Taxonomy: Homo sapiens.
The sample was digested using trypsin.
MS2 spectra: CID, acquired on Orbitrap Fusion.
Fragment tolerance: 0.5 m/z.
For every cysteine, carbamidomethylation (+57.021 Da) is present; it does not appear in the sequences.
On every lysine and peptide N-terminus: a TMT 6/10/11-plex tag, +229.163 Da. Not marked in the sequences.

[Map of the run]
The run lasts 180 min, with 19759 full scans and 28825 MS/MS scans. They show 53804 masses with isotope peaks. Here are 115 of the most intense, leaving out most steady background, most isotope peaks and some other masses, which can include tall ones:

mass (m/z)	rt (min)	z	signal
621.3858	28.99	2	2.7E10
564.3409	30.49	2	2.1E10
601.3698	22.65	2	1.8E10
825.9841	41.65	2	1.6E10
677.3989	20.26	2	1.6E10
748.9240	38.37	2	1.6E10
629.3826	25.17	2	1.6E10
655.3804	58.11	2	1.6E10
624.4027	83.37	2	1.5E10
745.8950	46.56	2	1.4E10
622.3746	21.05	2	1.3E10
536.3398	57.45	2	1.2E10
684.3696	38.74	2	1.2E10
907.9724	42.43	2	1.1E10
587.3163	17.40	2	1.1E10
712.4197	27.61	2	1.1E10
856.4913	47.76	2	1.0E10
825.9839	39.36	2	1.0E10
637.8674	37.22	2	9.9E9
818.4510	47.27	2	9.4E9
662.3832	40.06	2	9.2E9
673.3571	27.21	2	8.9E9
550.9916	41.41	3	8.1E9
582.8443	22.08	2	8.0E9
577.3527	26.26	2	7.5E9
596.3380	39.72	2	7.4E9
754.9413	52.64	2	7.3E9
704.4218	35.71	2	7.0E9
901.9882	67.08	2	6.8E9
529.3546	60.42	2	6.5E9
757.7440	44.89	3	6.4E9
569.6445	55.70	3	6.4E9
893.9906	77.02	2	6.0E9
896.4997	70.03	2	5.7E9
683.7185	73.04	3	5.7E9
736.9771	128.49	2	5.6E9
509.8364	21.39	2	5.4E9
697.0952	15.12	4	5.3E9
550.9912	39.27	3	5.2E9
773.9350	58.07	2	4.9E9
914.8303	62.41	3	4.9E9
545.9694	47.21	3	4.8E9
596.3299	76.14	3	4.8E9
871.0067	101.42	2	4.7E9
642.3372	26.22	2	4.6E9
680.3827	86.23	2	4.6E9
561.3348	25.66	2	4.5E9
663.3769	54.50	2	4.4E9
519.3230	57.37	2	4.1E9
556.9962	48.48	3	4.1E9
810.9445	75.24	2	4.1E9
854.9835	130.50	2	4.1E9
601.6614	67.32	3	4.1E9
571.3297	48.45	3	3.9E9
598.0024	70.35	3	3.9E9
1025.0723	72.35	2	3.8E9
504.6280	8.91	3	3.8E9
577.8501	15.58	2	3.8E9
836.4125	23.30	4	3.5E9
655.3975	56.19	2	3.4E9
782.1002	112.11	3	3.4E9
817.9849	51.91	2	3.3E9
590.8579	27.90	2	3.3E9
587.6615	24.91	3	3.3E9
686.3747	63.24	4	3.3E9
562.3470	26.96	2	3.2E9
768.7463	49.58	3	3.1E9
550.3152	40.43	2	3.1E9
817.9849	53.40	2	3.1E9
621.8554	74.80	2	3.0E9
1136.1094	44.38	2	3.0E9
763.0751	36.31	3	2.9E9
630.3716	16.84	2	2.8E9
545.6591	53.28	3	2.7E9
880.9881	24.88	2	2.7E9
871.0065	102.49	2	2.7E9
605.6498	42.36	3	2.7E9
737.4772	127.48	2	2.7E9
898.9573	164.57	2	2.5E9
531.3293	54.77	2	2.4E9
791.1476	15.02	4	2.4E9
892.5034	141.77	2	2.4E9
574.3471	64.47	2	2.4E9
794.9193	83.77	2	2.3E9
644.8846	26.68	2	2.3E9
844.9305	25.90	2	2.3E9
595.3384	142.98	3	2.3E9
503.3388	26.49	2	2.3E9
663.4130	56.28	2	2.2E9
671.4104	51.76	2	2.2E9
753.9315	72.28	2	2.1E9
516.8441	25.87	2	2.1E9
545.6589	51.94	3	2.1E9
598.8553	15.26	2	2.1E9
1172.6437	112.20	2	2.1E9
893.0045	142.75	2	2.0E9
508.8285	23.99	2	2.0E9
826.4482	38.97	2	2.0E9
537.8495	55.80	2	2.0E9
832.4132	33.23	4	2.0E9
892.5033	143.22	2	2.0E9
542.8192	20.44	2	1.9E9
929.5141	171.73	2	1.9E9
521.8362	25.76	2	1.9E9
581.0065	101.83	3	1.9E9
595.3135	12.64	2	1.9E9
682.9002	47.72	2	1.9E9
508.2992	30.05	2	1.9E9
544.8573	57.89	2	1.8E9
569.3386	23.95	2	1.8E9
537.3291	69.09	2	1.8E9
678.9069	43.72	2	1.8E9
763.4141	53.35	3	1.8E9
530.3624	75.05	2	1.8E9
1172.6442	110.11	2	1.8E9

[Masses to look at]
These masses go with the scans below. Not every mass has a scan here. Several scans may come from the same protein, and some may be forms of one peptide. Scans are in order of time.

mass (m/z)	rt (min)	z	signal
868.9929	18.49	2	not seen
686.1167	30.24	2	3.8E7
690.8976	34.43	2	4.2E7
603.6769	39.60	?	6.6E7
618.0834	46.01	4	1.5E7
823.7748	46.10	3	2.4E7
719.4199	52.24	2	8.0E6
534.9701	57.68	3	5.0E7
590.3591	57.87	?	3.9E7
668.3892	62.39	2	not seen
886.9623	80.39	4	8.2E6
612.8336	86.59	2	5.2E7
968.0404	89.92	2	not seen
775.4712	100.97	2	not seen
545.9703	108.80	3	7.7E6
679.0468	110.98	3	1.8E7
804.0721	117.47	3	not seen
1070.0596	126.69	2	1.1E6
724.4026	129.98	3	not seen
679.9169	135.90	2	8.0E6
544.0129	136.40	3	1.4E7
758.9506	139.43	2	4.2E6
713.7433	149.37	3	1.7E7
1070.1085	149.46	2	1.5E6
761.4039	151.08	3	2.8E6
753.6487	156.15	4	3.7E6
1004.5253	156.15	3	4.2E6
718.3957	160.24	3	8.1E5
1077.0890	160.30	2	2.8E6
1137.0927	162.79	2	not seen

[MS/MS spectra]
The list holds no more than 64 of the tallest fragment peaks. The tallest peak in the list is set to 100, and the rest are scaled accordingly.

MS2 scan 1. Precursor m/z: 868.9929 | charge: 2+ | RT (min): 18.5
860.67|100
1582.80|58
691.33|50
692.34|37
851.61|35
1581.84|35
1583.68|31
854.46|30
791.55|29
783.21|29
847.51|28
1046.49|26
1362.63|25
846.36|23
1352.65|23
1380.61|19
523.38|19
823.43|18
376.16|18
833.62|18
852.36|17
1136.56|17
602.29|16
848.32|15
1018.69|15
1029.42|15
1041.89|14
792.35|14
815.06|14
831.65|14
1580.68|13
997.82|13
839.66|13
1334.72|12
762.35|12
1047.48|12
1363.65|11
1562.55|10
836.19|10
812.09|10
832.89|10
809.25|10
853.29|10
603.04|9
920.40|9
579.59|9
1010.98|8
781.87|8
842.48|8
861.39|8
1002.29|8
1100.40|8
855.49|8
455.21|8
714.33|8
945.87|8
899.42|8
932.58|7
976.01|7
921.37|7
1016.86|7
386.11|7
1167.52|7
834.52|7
Labelled peaks: 376.16 (y1 +K); 523.38 (y2 +F); 691.33 (y4 +PA); 762.35 (y5 +A); 920.40 (y7 +GT); 386.11 (b1 +R); 602.29 (b3 +SE); 1046.49 (b8); 1334.72 (y11-NH3); 455.21 (b2-H2O); 1029.42 (b8-NH3); 846.36 (y6-NH3 or a6); 1047.48 (b8+i)
Top hit: RSESQGTAPAFK
Conf.: 99%
Source protein: Myosin light chain kinase, smooth muscle (MYLK, Q15746)

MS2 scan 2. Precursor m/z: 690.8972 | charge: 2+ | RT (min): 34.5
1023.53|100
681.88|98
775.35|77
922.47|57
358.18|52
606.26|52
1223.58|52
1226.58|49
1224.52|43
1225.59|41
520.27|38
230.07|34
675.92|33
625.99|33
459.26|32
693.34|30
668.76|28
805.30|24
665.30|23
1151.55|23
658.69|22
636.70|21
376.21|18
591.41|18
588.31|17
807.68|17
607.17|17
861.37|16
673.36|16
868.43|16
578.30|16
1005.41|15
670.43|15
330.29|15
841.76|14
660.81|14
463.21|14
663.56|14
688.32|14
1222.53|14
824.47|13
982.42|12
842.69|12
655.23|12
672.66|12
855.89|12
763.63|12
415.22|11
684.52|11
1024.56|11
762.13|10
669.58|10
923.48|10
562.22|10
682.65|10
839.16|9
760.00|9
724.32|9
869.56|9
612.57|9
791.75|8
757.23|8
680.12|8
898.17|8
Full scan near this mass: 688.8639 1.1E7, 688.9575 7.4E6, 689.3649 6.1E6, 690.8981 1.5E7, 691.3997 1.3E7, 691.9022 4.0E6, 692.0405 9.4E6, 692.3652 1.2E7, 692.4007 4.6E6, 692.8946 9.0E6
Labelled peaks: 376.21 (y1 +K); 463.21 (y2 +S); 520.27 (y3 +G); 591.41 (y4 +A); 688.32 (y5 +P); 775.35 (y6 +S); 922.47 (y7 +F); 1023.53 (y8 +T); 358.18 (b1 +Q); 459.26 (b2 +T); 606.26 (b3 +F); 693.34 (b4 +S); 861.37 (b6 +PA); 1005.41 (b8 +GS); 588.31 (b3-H2O); 330.29 (a1); 578.30 (a3); 665.30 (a4); 681.88 (p-H2O(2+)); 607.17 (b3+i); 923.48 (y7+i); 1024.56 (y8+i)
Top hit: QTFSPAGSK
Conf.: 99%
Source protein: Laminin subunit alpha-5 (LAMA5, O15230)

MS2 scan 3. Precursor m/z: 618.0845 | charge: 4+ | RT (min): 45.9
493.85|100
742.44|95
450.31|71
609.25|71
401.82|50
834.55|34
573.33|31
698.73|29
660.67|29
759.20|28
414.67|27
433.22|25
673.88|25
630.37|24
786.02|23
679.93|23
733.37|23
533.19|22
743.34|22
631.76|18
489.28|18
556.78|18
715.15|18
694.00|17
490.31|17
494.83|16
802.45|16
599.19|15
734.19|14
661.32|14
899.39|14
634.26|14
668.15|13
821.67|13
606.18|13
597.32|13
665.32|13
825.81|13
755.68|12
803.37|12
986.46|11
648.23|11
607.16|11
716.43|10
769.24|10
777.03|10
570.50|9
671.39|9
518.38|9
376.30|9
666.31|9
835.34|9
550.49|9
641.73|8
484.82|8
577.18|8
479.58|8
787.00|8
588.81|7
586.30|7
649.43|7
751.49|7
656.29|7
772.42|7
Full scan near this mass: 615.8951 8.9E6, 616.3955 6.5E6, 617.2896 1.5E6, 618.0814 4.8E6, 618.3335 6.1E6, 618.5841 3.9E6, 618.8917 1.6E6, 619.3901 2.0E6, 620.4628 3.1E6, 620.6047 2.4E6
Labelled peaks: 376.30 (y1 +K); 433.22 (y2 +G); 577.18 (y4 +SG); 634.26 (y5 +G); 802.45 (y7 +PA); 401.82 (y7(2+)); 665.32 (y14(2+)); 694.00 (y15(2+) +G); 742.44 (y16(2+) +P); 786.02 (y17(2+) +S); 821.67 (y18(2+) +A); 573.33 (b5); 899.39 (b9); 450.31 (b9(2+)); 986.46 (b10 +S); 493.85 (b10(2+)); 834.55 (b19(2+)); 656.29 (y14-H2O(2+))
Top hit: AASGGAALASPGPGTGSGAPAGSGGK
Conf.: 99%
Source protein: Ras-interacting protein 1 (RASIP1, Q5U651)

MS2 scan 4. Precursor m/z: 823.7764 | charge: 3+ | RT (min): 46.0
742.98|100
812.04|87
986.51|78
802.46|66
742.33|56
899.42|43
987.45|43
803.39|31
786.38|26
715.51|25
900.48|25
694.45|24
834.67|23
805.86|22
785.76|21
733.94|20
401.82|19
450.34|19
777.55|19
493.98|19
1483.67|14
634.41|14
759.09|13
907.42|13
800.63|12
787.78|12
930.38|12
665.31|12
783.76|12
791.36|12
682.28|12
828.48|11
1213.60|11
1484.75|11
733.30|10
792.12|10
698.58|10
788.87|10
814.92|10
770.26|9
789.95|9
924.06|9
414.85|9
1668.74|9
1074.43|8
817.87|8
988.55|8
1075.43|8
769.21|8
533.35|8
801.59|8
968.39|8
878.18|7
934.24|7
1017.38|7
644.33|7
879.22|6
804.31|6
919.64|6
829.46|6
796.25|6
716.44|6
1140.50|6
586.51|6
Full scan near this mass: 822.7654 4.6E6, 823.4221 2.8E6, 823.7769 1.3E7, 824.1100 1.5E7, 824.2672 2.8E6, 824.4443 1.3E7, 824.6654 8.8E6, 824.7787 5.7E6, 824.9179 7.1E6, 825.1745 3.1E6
Same neutral mass as scan 3, at another charge and at about the same time. Shared peaks include that scan's b10(2+), b19(2+), y5, y7, y7(2+), y14(2+), y16(2+) and y17(2+).
Labelled peaks: 634.41 (y5); 802.46 (y7 +PA); 401.82 (y7(2+)); 930.38 (y9 +GA); 1017.38 (y10 +S); 1074.43 (y11 +G); 665.31 (y14(2+) +PGT); 1483.67 (y16 +PG); 742.33 (y16(2+)); 786.38 (y17(2+) +S); 878.18 (y19(2+) +LA); 644.33 (b6); 715.51 (b7 +A); 828.48 (b8 +L); 414.85 (b8(2+)); 899.42 (b9 +A); 450.34 (b9(2+)); 986.51 (b10 +S); 493.98 (b10(2+)); 1140.50 (b12 +PG); 698.58 (b15(2+) +PGT); 770.26 (b17(2+) +GS); 834.67 (b19(2+) +GA); 817.87 (p-H2O(3+)); 716.44 (b7+i); 803.39 (y7+i); 829.46 (b8+i); 900.48 (b9+i); 987.45 (b10+i); 1484.75 (y16+i)
Top hit: AASGGAALASPGPGTGSGAPAGSGGK
Conf.: 90%
Source protein: Ras-interacting protein 1 (RASIP1, Q5U651)

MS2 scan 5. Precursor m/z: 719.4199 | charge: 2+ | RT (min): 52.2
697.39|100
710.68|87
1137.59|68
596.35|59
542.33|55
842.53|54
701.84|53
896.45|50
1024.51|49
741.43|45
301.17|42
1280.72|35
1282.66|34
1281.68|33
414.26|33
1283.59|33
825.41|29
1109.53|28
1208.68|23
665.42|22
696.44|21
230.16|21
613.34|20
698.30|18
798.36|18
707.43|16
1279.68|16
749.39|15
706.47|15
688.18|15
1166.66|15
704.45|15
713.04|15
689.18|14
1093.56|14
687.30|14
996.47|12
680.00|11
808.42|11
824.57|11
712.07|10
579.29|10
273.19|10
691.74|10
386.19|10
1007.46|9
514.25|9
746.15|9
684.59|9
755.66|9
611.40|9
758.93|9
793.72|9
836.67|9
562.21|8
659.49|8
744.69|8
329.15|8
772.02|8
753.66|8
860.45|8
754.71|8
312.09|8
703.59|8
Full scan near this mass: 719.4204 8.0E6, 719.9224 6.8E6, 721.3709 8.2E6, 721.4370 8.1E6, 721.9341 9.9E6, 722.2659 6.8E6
Labelled peaks: 329.15 (y3 +GPR); 596.35 (y6 +PGL); 697.39 (y7 +T); 825.41 (y8 +Q); 896.45 (y9 +A); 1024.51 (y10 +Q); 1137.59 (y11 +L); 301.17 (b1 +A); 414.26 (b2 +L); 542.33 (b3 +Q); 613.34 (b4 +A); 741.43 (b5 +Q); 842.53 (b6 +T); 996.47 (b8 +PG); 1109.53 (b9 +L); 1166.66 (b10 +G); 312.09 (y3-NH3); 579.29 (y6-NH3); 808.42 (y8-NH3); 1007.46 (y10-NH3); 273.19 (a1); 386.19 (a2); 514.25 (a3); 710.68 (p-H2O(2+)); 698.30 (y7+i)
Top hit: ALQAQTPGLGPR
Conf.: 99%
Source protein: Laminin subunit alpha-5 (LAMA5, O15230)

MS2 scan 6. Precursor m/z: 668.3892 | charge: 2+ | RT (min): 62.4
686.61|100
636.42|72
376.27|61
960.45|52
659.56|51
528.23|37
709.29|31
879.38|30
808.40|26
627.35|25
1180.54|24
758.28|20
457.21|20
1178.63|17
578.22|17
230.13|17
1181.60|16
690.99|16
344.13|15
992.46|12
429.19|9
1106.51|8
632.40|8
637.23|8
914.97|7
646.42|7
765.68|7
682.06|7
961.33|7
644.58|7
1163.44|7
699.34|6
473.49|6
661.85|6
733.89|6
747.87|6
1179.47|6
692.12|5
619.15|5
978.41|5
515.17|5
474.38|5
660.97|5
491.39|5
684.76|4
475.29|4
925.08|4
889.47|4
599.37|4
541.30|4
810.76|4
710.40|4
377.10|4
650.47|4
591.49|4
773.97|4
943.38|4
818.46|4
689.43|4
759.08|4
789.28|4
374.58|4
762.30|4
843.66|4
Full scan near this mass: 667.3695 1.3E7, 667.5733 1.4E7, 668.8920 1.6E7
Labelled peaks: 376.27 (y1 +K); 578.22 (y3 +SD); 709.29 (y4 +M); 808.40 (y5 +V); 879.38 (y6 +A); 992.46 (y7 +L); 344.13 (b1 +N); 457.21 (b2 +L); 528.23 (b3 +A); 627.35 (b4 +V); 758.28 (b5 +M); 960.45 (b7 +SD); 943.38 (b7-NH3); 429.19 (a2); 599.37 (a4); 659.56 (p-H2O(2+)); 377.10 (y1+i); 710.40 (y4+i); 759.08 (b5+i); 961.33 (b7+i)
Top hit: NLAVMSDK
Conf.: 99%
Source protein: Spectrin alpha chain, erythrocytic 1 (SPTA1, P02549)

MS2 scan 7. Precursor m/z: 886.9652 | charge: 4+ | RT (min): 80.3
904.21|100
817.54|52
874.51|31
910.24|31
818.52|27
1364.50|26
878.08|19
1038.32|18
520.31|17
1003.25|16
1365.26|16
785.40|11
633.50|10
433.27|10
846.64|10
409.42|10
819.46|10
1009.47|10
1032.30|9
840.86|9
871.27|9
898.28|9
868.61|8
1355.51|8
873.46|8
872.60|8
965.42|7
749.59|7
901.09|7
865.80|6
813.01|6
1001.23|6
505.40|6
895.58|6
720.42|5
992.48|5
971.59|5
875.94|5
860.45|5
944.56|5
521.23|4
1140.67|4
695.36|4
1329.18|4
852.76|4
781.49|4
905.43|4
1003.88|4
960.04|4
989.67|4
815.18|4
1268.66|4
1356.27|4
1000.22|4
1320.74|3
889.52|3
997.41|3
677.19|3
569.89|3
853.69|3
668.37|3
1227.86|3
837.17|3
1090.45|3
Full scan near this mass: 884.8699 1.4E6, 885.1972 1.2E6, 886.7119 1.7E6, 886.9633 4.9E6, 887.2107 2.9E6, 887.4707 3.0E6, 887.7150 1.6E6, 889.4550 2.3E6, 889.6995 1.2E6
Labelled peaks: 433.27 (y2 +GK); 520.31 (y3 +S); 720.42 (y5 +SL); 817.54 (y6 +P); 409.42 (y6(2+)); 989.67 (y8 +TA); 901.09 (y17(2+)); 695.36 (b5); 1009.47 (b7 +WQ); 505.40 (b7(2+)); 1001.23 (b16(2+)); 785.40 (b20(3+)); 1227.86 (b21(2+) +T); 1364.50 (b24(2+) +TTA); 910.24 (b24(3+)); 971.59 (y8-H2O); 633.50 (y4 or b9(2+)); 521.23 (y3+i); 818.52 (y6+i)
Top hit: AAVSHWQQQSYLDSGIHSGATTTAPSLSGK at M+1
Conf.: 75%
Competing matches: AAVSHWQQ(deam)QSYLDSGIHSGATTTAPSLSGK (confidence 10%)
The extra dalton could be deamidation or an isotope peak.
Source protein: Catenin beta-1 (CTNNB1, P35222)

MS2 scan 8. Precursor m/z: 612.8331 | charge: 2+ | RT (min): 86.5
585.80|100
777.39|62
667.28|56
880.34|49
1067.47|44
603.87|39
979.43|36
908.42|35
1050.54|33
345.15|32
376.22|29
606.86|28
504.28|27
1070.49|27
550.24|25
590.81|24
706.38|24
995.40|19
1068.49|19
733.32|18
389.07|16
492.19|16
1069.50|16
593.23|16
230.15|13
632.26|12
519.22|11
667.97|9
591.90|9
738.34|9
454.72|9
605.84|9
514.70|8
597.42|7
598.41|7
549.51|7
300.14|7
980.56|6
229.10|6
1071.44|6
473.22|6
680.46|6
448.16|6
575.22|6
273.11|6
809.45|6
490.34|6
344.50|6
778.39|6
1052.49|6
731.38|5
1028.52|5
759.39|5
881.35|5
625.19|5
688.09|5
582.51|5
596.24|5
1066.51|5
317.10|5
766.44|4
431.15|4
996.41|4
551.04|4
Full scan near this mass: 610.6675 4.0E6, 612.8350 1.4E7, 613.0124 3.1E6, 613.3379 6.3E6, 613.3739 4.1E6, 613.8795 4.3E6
Labelled peaks: 448.16 (y4); 519.22 (y5 +A); 632.26 (y6 +L); 733.32 (y7 +T); 880.34 (y8 +F); 345.15 (b1 +D); 492.19 (b2 +F); 593.23 (b3 +T); 706.38 (b4 +L); 777.39 (b5 +A); 908.42 (b6 +M); 979.43 (b7 +A); 1050.54 (b8 +A); 229.10 (y2-NH3); 300.14 (y3-NH3); 431.15 (y4-NH3); 575.22 (b3-H2O); 759.39 (b5-H2O); 603.87 (p-H2O(2+)); 778.39 (b5+i); 881.35 (y8+i); 980.56 (b7+i)
Top hit: DFTLAMAAR
Conf.: 99%
Source protein: Olfactomedin-like protein 3 (OLFML3, Q9NRN5)

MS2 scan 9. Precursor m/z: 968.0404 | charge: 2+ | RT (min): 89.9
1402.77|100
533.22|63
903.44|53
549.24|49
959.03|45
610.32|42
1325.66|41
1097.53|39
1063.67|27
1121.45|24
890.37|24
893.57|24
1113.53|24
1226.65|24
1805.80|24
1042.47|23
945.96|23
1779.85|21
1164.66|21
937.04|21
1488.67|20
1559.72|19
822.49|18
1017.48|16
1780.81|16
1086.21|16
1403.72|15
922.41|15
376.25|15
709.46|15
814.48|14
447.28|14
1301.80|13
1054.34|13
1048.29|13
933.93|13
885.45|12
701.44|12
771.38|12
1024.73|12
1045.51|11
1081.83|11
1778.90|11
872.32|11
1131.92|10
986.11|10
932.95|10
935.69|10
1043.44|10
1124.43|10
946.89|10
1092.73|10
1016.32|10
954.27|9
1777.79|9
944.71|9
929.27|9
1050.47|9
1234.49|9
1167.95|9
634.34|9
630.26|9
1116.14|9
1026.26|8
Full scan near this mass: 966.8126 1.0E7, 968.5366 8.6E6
Labelled peaks: 376.25 (y1 +K); 447.28 (y2 +A); 610.32 (y3 +Y); 709.46 (y4 +V); 822.49 (y5 +L); 893.57 (y6 +A); 1063.67 (y8 +GL); 1164.66 (y9 +T); 1301.80 (y10 +H); 1402.77 (y11 +T); 533.22 (b3 +MGD); 634.34 (b4 +T); 771.38 (b5 +H); 872.32 (b6 +T); 929.27 (b7 +G); 1042.47 (b8 +L); 1113.53 (b9 +A); 1226.65 (b10 +L); 1325.66 (b11 +V); 1488.67 (b12 +Y); 1559.72 (b13 +A); 959.03 (p-H2O(2+)); 1043.44 (b8+i); 1403.72 (y11+i)
Top hit: MGDTHTGLALVYAK
Conf.: 99%
Source protein: von Willebrand factor A domain-containing protein 1 (VWA1, Q6PCB0)

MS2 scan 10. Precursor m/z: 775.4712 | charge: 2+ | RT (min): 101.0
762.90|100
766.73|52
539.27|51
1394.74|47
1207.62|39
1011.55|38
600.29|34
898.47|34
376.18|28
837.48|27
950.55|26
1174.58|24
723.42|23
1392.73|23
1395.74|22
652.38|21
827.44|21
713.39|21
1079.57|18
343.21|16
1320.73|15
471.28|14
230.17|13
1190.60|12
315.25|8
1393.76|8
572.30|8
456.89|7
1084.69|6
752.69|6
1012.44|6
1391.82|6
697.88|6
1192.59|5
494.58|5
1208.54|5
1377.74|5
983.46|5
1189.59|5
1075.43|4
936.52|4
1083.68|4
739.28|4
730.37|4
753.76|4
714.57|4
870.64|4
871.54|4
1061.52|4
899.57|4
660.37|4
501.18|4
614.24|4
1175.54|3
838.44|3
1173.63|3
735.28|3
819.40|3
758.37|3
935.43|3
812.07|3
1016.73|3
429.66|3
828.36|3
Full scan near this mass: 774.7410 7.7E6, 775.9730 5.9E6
Labelled peaks: 376.18 (y1 +K); 539.27 (y2 +Y); 652.38 (y3 +I); 723.42 (y4 +A); 837.48 (y5 +N); 950.55 (y6 +L); 1079.57 (y7 +E); 1207.62 (y8 +Q); 343.21 (b1 +I); 471.28 (b2 +Q); 600.29 (b3 +E); 713.39 (b4 +L); 827.44 (b5 +N); 898.47 (b6 +A); 1011.55 (b7 +I); 1174.58 (b8 +Y); 819.40 (y5-H2O); 1061.52 (y7-H2O); 1189.59 (y8-H2O); 1190.60 (y8-NH3); 315.25 (a1); 572.30 (a3); 766.73 (p-H2O(2+)); 714.57 (b4+i); 828.36 (b5+i); 838.44 (y5+i); 899.57 (b6+i); 1012.44 (b7+i); 1175.54 (b8+i); 1208.54 (y8+i)
Top hit: IQELNAIYK
Conf.: 99%
Source protein: Guanine nucleotide exchange factor DBS (MCF2L, O15068)

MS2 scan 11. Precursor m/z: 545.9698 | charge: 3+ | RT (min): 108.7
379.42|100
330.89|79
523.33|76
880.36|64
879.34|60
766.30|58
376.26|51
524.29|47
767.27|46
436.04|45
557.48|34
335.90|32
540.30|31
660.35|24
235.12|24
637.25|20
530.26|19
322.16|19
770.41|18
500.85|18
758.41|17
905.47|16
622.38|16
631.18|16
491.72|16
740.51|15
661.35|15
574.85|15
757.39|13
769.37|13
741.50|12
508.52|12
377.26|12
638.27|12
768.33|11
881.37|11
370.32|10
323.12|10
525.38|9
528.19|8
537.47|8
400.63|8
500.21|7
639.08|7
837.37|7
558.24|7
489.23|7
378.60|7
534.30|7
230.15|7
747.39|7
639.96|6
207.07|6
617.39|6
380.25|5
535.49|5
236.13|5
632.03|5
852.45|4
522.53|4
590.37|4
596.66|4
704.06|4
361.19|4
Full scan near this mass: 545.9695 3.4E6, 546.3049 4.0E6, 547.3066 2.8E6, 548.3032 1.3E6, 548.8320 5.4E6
Labelled peaks: 376.26 (y1 +K); 523.33 (y2 +F); 660.35 (y3 +H); 330.89 (y3(2+)); 757.39 (y4 +P); 379.42 (y4(2+)); 436.04 (y5(2+) +L); 500.21 (y6(2+) +E); 361.19 (b1 +M); 637.25 (b3 +FE); 766.30 (b4 +E); 879.34 (b5 +L); 557.48 (b7(2+) +PH); 631.18 (b8(2+) +F); 540.30 (p-H2O(3+)); 377.26 (y1+i)
Top hit: MFEELPHFK
Conf.: 99%
Source protein: Chordin-like protein 1 (CHRDL1, Q9BU40)

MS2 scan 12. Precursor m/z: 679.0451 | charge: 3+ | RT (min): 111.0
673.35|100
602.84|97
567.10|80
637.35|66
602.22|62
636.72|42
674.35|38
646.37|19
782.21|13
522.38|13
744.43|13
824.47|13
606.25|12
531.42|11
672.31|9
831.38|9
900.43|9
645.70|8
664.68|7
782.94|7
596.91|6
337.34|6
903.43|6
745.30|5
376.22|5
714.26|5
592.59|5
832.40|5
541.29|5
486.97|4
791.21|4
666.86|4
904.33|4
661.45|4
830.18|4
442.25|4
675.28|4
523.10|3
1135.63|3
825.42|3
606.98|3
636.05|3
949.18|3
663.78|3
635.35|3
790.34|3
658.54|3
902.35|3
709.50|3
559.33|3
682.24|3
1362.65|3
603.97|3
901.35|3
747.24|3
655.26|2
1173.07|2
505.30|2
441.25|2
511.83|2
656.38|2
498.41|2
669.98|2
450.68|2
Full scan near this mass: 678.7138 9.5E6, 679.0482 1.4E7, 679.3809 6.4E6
Labelled peaks: 376.22 (y1 +K); 505.30 (y2 +E); 673.35 (y4 +PA); 744.43 (y5 +A); 831.38 (y6 +S); 661.45 (b4); 790.34 (b5 +E); 903.43 (b6 +L); 531.42 (b8(2+) +SA); 567.10 (b9(2+) +A); 602.22 (b10(2+) +A); 645.70 (b11(2+) +S); 522.38 (b8-H2O(2+)); 636.72 (b11-H2O(2+)); 672.31 (b12-H2O(2+)); 674.35 (y4+i); 745.30 (y5+i); 832.40 (y6+i); 904.33 (b6+i)
Top hit: GNFLELSAAASAPAEK at M+1
Conf.: 35%
Competing matches: GN(deam)FLELSAAASAPAEK (confidence 30%)
The extra dalton could be deamidation or an isotope peak.
Source protein: von Willebrand factor A domain-containing protein 1 (VWA1, Q6PCB0), if the peptide is right

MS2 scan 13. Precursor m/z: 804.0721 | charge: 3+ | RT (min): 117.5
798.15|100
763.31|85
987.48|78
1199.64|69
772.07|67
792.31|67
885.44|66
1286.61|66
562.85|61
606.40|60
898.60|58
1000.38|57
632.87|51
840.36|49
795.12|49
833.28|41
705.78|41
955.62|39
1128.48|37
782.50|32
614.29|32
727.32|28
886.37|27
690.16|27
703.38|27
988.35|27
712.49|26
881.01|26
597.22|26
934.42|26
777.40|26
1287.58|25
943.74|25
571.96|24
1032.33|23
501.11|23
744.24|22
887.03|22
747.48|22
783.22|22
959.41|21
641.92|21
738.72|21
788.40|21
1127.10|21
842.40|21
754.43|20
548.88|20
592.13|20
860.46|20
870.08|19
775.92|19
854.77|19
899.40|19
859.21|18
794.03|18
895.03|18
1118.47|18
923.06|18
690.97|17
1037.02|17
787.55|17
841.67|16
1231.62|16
Labelled peaks: 501.11 (y3 +YYR); 614.29 (y4 +L); 727.32 (y5 +L); 885.44 (y7 +SA); 1000.38 (y8 +D); 1128.48 (y9 +Q); 1199.64 (y10 +A); 1286.61 (y11 +S); 712.49 (y12(2+) +H); 840.36 (b6); 987.48 (b7 +F); 562.85 (b8(2+) +H); 606.40 (b9(2+) +S); 641.92 (b10(2+) +A); 705.78 (b11(2+) +Q); 763.31 (b12(2+) +D); 842.40 (b14(2+) +SA); 955.62 (b16(2+) +LL); 1037.02 (b17(2+) +Y); 1118.47 (b18(2+) +Y); 632.87 (b10-H2O(2+)); 754.43 (b12-H2O(2+)); 597.22 (y4-NH3 or b9-H2O(2+)); 798.15 (p-H2O(3+)); 886.37 (y7+i); 988.35 (b7+i); 1287.58 (y11+i)
Top hit: VYSGFGFHSAQDSALLYYR
Conf.: 99%
Source protein: Laminin subunit alpha-5 (LAMA5, O15230)

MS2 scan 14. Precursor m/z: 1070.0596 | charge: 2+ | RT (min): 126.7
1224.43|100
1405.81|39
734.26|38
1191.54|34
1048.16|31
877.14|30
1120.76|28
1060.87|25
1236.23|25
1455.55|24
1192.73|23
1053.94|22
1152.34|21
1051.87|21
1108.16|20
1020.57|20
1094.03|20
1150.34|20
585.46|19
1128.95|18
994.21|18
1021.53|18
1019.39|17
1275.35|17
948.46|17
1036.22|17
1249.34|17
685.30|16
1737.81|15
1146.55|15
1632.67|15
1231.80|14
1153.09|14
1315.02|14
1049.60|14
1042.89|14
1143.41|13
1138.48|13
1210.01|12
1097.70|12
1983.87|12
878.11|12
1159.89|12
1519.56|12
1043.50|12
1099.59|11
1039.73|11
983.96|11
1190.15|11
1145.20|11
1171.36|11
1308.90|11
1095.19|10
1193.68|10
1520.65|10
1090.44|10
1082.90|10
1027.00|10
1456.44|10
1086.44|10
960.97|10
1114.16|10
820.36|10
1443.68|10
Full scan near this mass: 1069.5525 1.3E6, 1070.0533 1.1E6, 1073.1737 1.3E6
Labelled peaks: 820.36 (y5); 1049.60 (y7 +TQ); 1120.76 (y8 +A); 1405.81 (y11 +TLA); 1737.81 (y14 +CGD); 734.26 (b5); 1019.39 (b8 +TLA); 1090.44 (b9 +A); 1519.56 (b13); 1632.67 (b14 +L); 948.46 (y6 or b7); 1191.54 (y9 or b10); 1060.87 (p-H2O(2+))
Top hit: GDCGDTLAATQSLLMK
Conf.: 99%
Source protein: Spectrin alpha chain, erythrocytic 1 (SPTA1, P02549)

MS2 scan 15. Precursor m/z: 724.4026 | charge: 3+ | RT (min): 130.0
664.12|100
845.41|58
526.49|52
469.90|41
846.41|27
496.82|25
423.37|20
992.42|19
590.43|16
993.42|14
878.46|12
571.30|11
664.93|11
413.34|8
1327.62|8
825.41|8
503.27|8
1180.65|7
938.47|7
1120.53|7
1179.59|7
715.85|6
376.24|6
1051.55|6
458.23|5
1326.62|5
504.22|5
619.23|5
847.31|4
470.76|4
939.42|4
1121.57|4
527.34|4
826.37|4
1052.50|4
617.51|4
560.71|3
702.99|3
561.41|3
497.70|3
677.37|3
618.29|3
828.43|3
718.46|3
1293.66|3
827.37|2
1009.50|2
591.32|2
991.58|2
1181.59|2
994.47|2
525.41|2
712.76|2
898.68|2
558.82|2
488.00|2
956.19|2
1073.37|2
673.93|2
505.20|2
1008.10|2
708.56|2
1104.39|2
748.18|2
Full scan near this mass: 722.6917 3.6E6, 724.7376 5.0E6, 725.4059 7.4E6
Labelled peaks: 376.24 (y1 +K); 619.23 (y3 +DQ); 845.41 (y5 +PE); 423.37 (y5(2+)); 992.42 (y6 +F); 496.82 (y6(2+)); 1120.53 (y7 +Q); 560.71 (y7(2+)); 617.51 (y8(2+) +I); 673.93 (y9(2+) +I); 503.27 (b3 +AAM); 825.41 (b6 +PPQ); 413.34 (b6(2+)); 938.47 (b7 +I); 469.90 (b7(2+)); 1051.55 (b8 +I); 526.49 (b8(2+)); 1179.59 (b9 +Q); 590.43 (b9(2+)); 1326.62 (b10 +F); 664.12 (b10(2+)); 828.43 (y5-NH3); 826.37 (b6+i); 846.41 (y5+i); 939.42 (b7+i); 993.42 (y6+i); 1052.50 (b8+i); 1121.57 (y7+i)
Top hit: AAMPPQIIQFPEDQK
Conf.: 99%
Source protein: Myosin light chain kinase, smooth muscle (MYLK, Q15746)

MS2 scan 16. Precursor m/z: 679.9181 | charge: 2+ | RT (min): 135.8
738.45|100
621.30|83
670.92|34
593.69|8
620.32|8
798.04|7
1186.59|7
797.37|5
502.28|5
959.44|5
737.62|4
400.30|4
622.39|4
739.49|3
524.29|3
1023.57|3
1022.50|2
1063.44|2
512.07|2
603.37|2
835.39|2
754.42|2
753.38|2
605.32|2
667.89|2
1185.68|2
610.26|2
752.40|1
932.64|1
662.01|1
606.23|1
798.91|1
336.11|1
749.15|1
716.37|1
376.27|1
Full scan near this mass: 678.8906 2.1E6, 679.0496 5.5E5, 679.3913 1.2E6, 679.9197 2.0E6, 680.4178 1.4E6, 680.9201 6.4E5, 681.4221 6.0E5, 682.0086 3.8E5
Labelled peaks: 524.29 (y5); 621.30 (y6 +P); 959.44 (y9 +PLQ); 400.30 (b2 +AV); 738.45 (b5 +PLQ); 835.39 (b6 +P); 932.64 (b7 +P); 620.32 (b10(2+) +PPL); 603.37 (y6-H2O); 670.92 (p-H2O(2+)); 622.39 (y6+i); 739.49 (b5+i)
Top hit: AVPLQPPPPLT
Conf.: 99%
Source protein: Laminin subunit alpha-5 (LAMA5, O15230)

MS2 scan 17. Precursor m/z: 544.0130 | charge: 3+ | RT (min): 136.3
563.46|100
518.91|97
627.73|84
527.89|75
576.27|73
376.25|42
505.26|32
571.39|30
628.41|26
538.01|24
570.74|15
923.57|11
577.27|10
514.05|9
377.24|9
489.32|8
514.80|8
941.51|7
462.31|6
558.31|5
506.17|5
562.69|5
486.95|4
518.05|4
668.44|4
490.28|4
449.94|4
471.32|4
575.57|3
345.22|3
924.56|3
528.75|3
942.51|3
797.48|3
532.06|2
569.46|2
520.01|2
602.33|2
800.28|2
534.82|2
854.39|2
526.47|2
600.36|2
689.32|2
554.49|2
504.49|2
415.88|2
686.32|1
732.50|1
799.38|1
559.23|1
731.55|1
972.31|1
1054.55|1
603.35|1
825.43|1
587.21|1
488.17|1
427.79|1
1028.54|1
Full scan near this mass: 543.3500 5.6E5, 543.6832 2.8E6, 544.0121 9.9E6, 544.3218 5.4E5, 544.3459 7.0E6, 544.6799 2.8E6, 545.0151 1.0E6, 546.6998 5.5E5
Labelled peaks: 376.25 (y1 +K); 505.26 (y2 +E); 576.27 (y3 +A); 345.22 (y4(2+) +I); 569.46 (b3 +LLL); 668.44 (b4 +V); 797.48 (b5 +E); 941.51 (b7 +GS); 471.32 (b7(2+)); 527.89 (b8(2+) +I); 563.46 (b9(2+) +A); 627.73 (b10(2+) +E); 558.31 (y3-H2O); 923.57 (b7-H2O); 462.31 (b7-H2O(2+)); 518.91 (b8-H2O(2+)); 538.01 (p-H2O(3+)); 377.24 (y1+i); 506.17 (y2+i); 559.23 (y3-H2O+i); 577.27 (y3+i); 924.56 (b7-H2O+i); 942.51 (b7+i)
Top hit: LLLVEGSIAEK
Conf.: 99%
Source protein: Secreted frizzled-related protein 3 (FRZB, Q92765)

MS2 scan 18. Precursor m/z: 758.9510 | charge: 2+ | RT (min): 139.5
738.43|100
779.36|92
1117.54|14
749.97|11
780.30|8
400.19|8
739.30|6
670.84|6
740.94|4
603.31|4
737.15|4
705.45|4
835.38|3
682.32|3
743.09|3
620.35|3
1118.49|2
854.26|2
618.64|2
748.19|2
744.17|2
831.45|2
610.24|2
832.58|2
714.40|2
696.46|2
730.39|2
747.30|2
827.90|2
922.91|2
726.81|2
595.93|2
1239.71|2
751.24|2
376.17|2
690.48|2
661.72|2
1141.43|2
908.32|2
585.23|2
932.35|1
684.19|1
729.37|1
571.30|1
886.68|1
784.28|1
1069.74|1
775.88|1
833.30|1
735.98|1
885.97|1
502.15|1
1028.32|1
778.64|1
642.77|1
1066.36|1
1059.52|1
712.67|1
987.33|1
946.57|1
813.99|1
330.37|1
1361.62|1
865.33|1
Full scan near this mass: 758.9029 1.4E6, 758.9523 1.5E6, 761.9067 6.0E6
Against scan 16, this peptide measures about 158.07 Da heavier. Shared peaks include that scan's b2, b5 and b6. Shifted by that mass: scan 16's y5 to 682.32 (y7 here), y6 to 779.36 (y8 here), y9 to 1117.54 (y11 here).
Labelled peaks: 682.32 (y7); 779.36 (y8 +P); 1117.54 (y11 +PLQ); 400.19 (b2 +AV); 738.43 (b5 +PLQ); 835.38 (b6 +P); 749.97 (p-H2O(2+)); 739.30 (b5+i); 780.30 (y8+i); 1118.49 (y11+i)
Top hit: AVPLQPPPPLTSA
Conf.: 99%
Source protein: Laminin subunit alpha-5 (LAMA5, O15230)

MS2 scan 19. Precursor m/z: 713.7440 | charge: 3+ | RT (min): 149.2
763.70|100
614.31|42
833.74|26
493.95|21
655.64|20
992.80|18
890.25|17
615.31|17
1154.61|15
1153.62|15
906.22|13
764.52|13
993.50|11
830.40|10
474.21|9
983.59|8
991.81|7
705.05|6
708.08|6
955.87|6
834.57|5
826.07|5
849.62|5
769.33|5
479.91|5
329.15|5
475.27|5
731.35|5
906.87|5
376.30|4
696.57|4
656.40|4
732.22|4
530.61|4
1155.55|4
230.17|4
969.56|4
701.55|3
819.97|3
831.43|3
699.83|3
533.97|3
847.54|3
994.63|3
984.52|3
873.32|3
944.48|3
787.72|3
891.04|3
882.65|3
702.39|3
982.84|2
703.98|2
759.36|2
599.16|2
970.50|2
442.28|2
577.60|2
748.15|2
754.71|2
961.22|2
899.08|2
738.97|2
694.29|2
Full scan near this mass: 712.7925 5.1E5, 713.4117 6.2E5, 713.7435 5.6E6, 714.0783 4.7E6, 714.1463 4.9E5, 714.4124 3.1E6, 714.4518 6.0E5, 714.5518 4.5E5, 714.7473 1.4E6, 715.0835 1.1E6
Labelled peaks: 474.21 (y3 +LWR); 731.35 (y5 +QE); 1153.62 (y9); 763.70 (y12(2+) +SER); 849.62 (y14(2+) +GD); 906.22 (y15(2+) +L); 329.15 (b1 +V); 442.28 (b2 +L); 614.31 (b4 +GD); 493.95 (b7(2+) +SER); 705.05 (b11(2+)); 833.74 (b13(2+) +QE); 890.25 (b14(2+) +L); 655.64 (y10(2+) or b10(2+)); 830.40 (y6 or b6); 615.31 (b4+i)
Top hit: VLGDSERPLLVQELWR
Conf.: 99%
Source protein: Ras-interacting protein 1 (RASIP1, Q5U651)

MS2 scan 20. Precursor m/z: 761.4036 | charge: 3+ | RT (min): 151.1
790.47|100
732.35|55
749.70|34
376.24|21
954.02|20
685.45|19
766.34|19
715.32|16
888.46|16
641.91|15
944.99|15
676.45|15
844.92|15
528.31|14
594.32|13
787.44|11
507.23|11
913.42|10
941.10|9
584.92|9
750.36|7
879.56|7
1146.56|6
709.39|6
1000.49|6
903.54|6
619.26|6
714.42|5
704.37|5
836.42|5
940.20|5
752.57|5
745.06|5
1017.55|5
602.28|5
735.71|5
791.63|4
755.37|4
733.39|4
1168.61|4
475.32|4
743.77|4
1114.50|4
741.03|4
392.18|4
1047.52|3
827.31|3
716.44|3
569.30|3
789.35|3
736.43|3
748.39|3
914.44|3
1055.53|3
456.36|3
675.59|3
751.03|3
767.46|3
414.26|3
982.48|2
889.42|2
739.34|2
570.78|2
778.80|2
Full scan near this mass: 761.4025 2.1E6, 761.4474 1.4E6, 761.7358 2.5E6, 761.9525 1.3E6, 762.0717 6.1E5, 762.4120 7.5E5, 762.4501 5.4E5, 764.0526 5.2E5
Labelled peaks: 376.24 (y1 +K); 507.23 (y2 +M); 594.32 (y3 +S); 709.39 (y4 +D); 766.34 (y5 +G); 913.42 (y6 +F); 1000.49 (y7 +S); 1114.50 (y8 +N); 714.42 (b4); 1055.53 (b7 +LLD); 528.31 (b7(2+)); 1168.61 (b8 +L); 584.92 (b8(2+)); 641.91 (b9(2+) +N); 685.45 (b10(2+) +S); 787.44 (b12(2+) +FG); 844.92 (b13(2+) +D); 888.46 (b14(2+) +S); 954.02 (b15(2+) +M); 748.39 (y5-H2O); 982.48 (y7-H2O); 676.45 (b10-H2O(2+)); 749.70 (b11-H2O(2+)); 944.99 (b15-H2O(2+)); 767.46 (y5+i); 914.44 (y6+i)
Top hit: HEAFLLDLNSFGDSMK
Conf.: 99%
Source protein: Spectrin alpha chain, erythrocytic 1 (SPTA1, P02549)

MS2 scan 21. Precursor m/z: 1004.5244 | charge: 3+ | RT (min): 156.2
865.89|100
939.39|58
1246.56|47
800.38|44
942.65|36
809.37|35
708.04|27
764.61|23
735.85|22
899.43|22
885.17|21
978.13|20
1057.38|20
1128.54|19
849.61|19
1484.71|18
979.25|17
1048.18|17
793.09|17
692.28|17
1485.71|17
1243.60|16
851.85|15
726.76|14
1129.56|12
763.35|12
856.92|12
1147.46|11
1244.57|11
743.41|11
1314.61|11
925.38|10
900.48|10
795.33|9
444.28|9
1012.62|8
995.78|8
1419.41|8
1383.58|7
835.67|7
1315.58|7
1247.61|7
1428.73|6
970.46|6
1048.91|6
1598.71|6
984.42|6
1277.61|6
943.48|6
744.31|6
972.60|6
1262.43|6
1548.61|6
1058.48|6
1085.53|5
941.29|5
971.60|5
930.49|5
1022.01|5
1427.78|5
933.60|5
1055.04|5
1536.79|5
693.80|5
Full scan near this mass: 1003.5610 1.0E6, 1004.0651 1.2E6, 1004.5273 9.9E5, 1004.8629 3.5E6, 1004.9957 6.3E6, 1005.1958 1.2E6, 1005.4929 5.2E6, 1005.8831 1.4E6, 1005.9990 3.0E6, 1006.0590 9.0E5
Labelled peaks: 899.43 (y8); 970.46 (y9 +A); 1128.54 (y11 +AS); 1243.60 (y12 +N(deam)); 1314.61 (y13 +A); 1427.78 (y14 +L); 1484.71 (y15 +G); 1055.04 (y21(2+)); 856.92 (y25(3+)); 444.28 (b2 +TL); 1277.61 (b10); 708.04 (b11(2+) +H); 764.61 (b12(2+) +L); 793.09 (b13(2+) +G); 849.61 (b14(2+) +L); 885.17 (b15(2+) +A); 942.65 (b16(2+) +N(deam)); 978.13 (b17(2+) +A); 1022.01 (b18(2+) +S); 1419.41 (b26(2+)); 933.60 (b16-H2O(2+)); 1012.62 (b18-H2O(2+)); 1048.18 (b19-H2O(2+)); 1057.38 (y10 or b19(2+)); 900.48 (y8+i); 1129.56 (y11+i); 1244.57 (y12+i); 1315.58 (y13+i); 1485.71 (y15+i)
Top hit: TLSELMSQTGHLGLAN(deam)ASAPSGEQLLR
Conf.: 98%
Source protein: Laminin subunit alpha-5 (LAMA5, O15230)

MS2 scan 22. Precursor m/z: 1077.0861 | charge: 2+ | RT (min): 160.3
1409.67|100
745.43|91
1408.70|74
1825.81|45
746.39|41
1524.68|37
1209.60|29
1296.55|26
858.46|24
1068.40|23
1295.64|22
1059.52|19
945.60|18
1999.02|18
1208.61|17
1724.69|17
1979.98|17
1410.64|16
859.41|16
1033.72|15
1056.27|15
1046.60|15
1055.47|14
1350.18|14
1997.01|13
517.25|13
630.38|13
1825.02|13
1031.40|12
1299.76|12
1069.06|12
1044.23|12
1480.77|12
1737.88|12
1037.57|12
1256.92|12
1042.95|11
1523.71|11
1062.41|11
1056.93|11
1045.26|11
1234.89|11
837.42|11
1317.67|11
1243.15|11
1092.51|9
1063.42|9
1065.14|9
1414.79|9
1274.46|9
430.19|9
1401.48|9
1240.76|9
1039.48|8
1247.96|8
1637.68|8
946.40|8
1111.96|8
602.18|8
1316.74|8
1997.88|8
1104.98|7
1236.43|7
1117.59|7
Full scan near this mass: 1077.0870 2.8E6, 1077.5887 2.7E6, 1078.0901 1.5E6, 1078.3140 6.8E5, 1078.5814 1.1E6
Labelled peaks: 837.42 (y7); 1037.57 (y9 +SL); 1208.61 (y11 +GN); 1295.64 (y12 +S); 1408.70 (y13 +L); 1523.71 (y14 +D); 1825.02 (y17 +TSL); 430.19 (b2 +VT); 517.25 (b3 +S); 630.38 (b4 +L); 745.43 (b5 +D); 858.46 (b6 +L); 945.60 (b7 +S); 1316.74 (b11); 1299.76 (b11-NH3); 1068.40 (p-H2O(2+)); 746.39 (b5+i); 859.41 (b6+i); 946.40 (b7+i)
Top hit: VTSLDLSGNSLYSGLLER
Conf.: 99%
Source protein: Transforming growth factor beta activator LRRC32 (LRRC32, Q14392)

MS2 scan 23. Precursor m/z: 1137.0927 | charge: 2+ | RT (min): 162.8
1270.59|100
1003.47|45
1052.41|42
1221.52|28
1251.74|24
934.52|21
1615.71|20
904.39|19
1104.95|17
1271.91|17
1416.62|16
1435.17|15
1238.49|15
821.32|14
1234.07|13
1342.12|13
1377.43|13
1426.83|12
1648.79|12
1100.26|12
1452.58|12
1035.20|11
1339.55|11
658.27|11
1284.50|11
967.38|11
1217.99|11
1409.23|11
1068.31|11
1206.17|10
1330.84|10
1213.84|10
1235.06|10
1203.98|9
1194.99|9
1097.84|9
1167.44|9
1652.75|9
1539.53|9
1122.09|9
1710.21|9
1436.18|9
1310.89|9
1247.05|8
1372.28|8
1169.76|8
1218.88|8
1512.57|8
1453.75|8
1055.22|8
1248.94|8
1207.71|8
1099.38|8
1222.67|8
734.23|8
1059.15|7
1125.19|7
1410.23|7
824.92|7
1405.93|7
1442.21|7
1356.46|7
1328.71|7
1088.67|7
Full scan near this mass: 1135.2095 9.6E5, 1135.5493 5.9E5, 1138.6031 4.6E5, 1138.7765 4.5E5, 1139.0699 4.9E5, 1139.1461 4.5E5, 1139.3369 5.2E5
Labelled peaks: 1052.41 (y9); 1167.44 (y10 +D); 1238.49 (y11 +A); 1339.55 (y12 +T); 1452.58 (y13 +L); 1615.71 (y14 +Y); 658.27 (b4); 821.32 (b5 +Y); 934.52 (b6 +L); 1221.52 (b9 +TAD); 1088.67 (b8-H2O); 1222.67 (b9+i); 1453.75 (y13+i)
Top hit: DSIIYLTADSPNVMTTFR
Conf.: 90%
Source protein: tRNA methyltransferase 10 homolog C (TRMT10C, Q7L0Y3)

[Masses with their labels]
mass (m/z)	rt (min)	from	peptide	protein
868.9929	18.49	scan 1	RSESQGTAPAFK	MYLK
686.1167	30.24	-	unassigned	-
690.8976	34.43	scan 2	QTFSPAGSK	LAMA5
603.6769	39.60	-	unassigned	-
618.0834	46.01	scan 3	AASGGAALASPGPGTGSGAPAGSGGK	RASIP1
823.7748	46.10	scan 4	AASGGAALASPGPGTGSGAPAGSGGK	RASIP1
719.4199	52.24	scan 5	ALQAQTPGLGPR	LAMA5
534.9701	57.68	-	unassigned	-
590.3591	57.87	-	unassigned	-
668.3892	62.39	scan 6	NLAVMSDK	SPTA1
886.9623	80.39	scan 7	AAVSHWQQQSYLDSGIHSGATTTAPSLSGK at M+1 (uncertain)	CTNNB1
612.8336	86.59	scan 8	DFTLAMAAR	OLFML3
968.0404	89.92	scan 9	MGDTHTGLALVYAK	VWA1
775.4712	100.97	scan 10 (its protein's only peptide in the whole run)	IQELNAIYK	MCF2L (rests on one peptide)
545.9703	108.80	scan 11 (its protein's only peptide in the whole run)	MFEELPHFK	CHRDL1 (rests on one peptide)
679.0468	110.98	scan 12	GNFLELSAAASAPAEK at M+1 (only a guess)	VWA1, if the peptide is right
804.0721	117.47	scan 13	VYSGFGFHSAQDSALLYYR	LAMA5
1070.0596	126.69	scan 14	GDCGDTLAATQSLLMK	SPTA1
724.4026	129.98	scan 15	AAMPPQIIQFPEDQK	MYLK
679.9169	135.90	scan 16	AVPLQPPPPLT	LAMA5
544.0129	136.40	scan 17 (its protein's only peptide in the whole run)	LLLVEGSIAEK	FRZB (rests on one peptide)
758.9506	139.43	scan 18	AVPLQPPPPLTSA	LAMA5
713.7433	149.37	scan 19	VLGDSERPLLVQELWR	RASIP1
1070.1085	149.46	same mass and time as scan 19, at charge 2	VLGDSERPLLVQELWR	RASIP1
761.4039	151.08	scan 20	HEAFLLDLNSFGDSMK	SPTA1
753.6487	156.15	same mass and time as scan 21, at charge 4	TLSELMSQTGHLGLAN(deam)ASAPSGEQLLR	LAMA5
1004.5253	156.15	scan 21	TLSELMSQTGHLGLAN(deam)ASAPSGEQLLR	LAMA5
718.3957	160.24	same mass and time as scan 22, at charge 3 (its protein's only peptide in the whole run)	VTSLDLSGNSLYSGLLER	LRRC32 (rests on one peptide)
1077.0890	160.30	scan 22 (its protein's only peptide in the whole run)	VTSLDLSGNSLYSGLLER	LRRC32 (rests on one peptide)
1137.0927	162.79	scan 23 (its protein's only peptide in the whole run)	DSIIYLTADSPNVMTTFR	TRMT10C (rests on one peptide)

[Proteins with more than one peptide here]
- Scans 1 and 15: 2 peptides of Myosin light chain kinase, smooth muscle (MYLK, Q15746). These scans cover residues 1090-1101 and 1234-1248 of its 1914 residues.
- Scans 2, 5, 13, 16, 18 and 21: 6 peptides of Laminin subunit alpha-5 (LAMA5, O15230). These scans cover residues 2288-2314, 2473-2481, 3011-3023, 3147-3165 and 3295-3306 of its 3695 residues.
- Scans 3, 4 and 19: 2 peptides of Ras-interacting protein 1 (RASIP1, Q5U651). These scans cover residues 228-243 and 290-315 of its 963 residues.
- Scans 6, 14 and 20: 3 peptides of Spectrin alpha chain, erythrocytic 1 (SPTA1, P02549). These scans cover residues 312-319, 941-956 and 1845-1860 of its 2419 residues.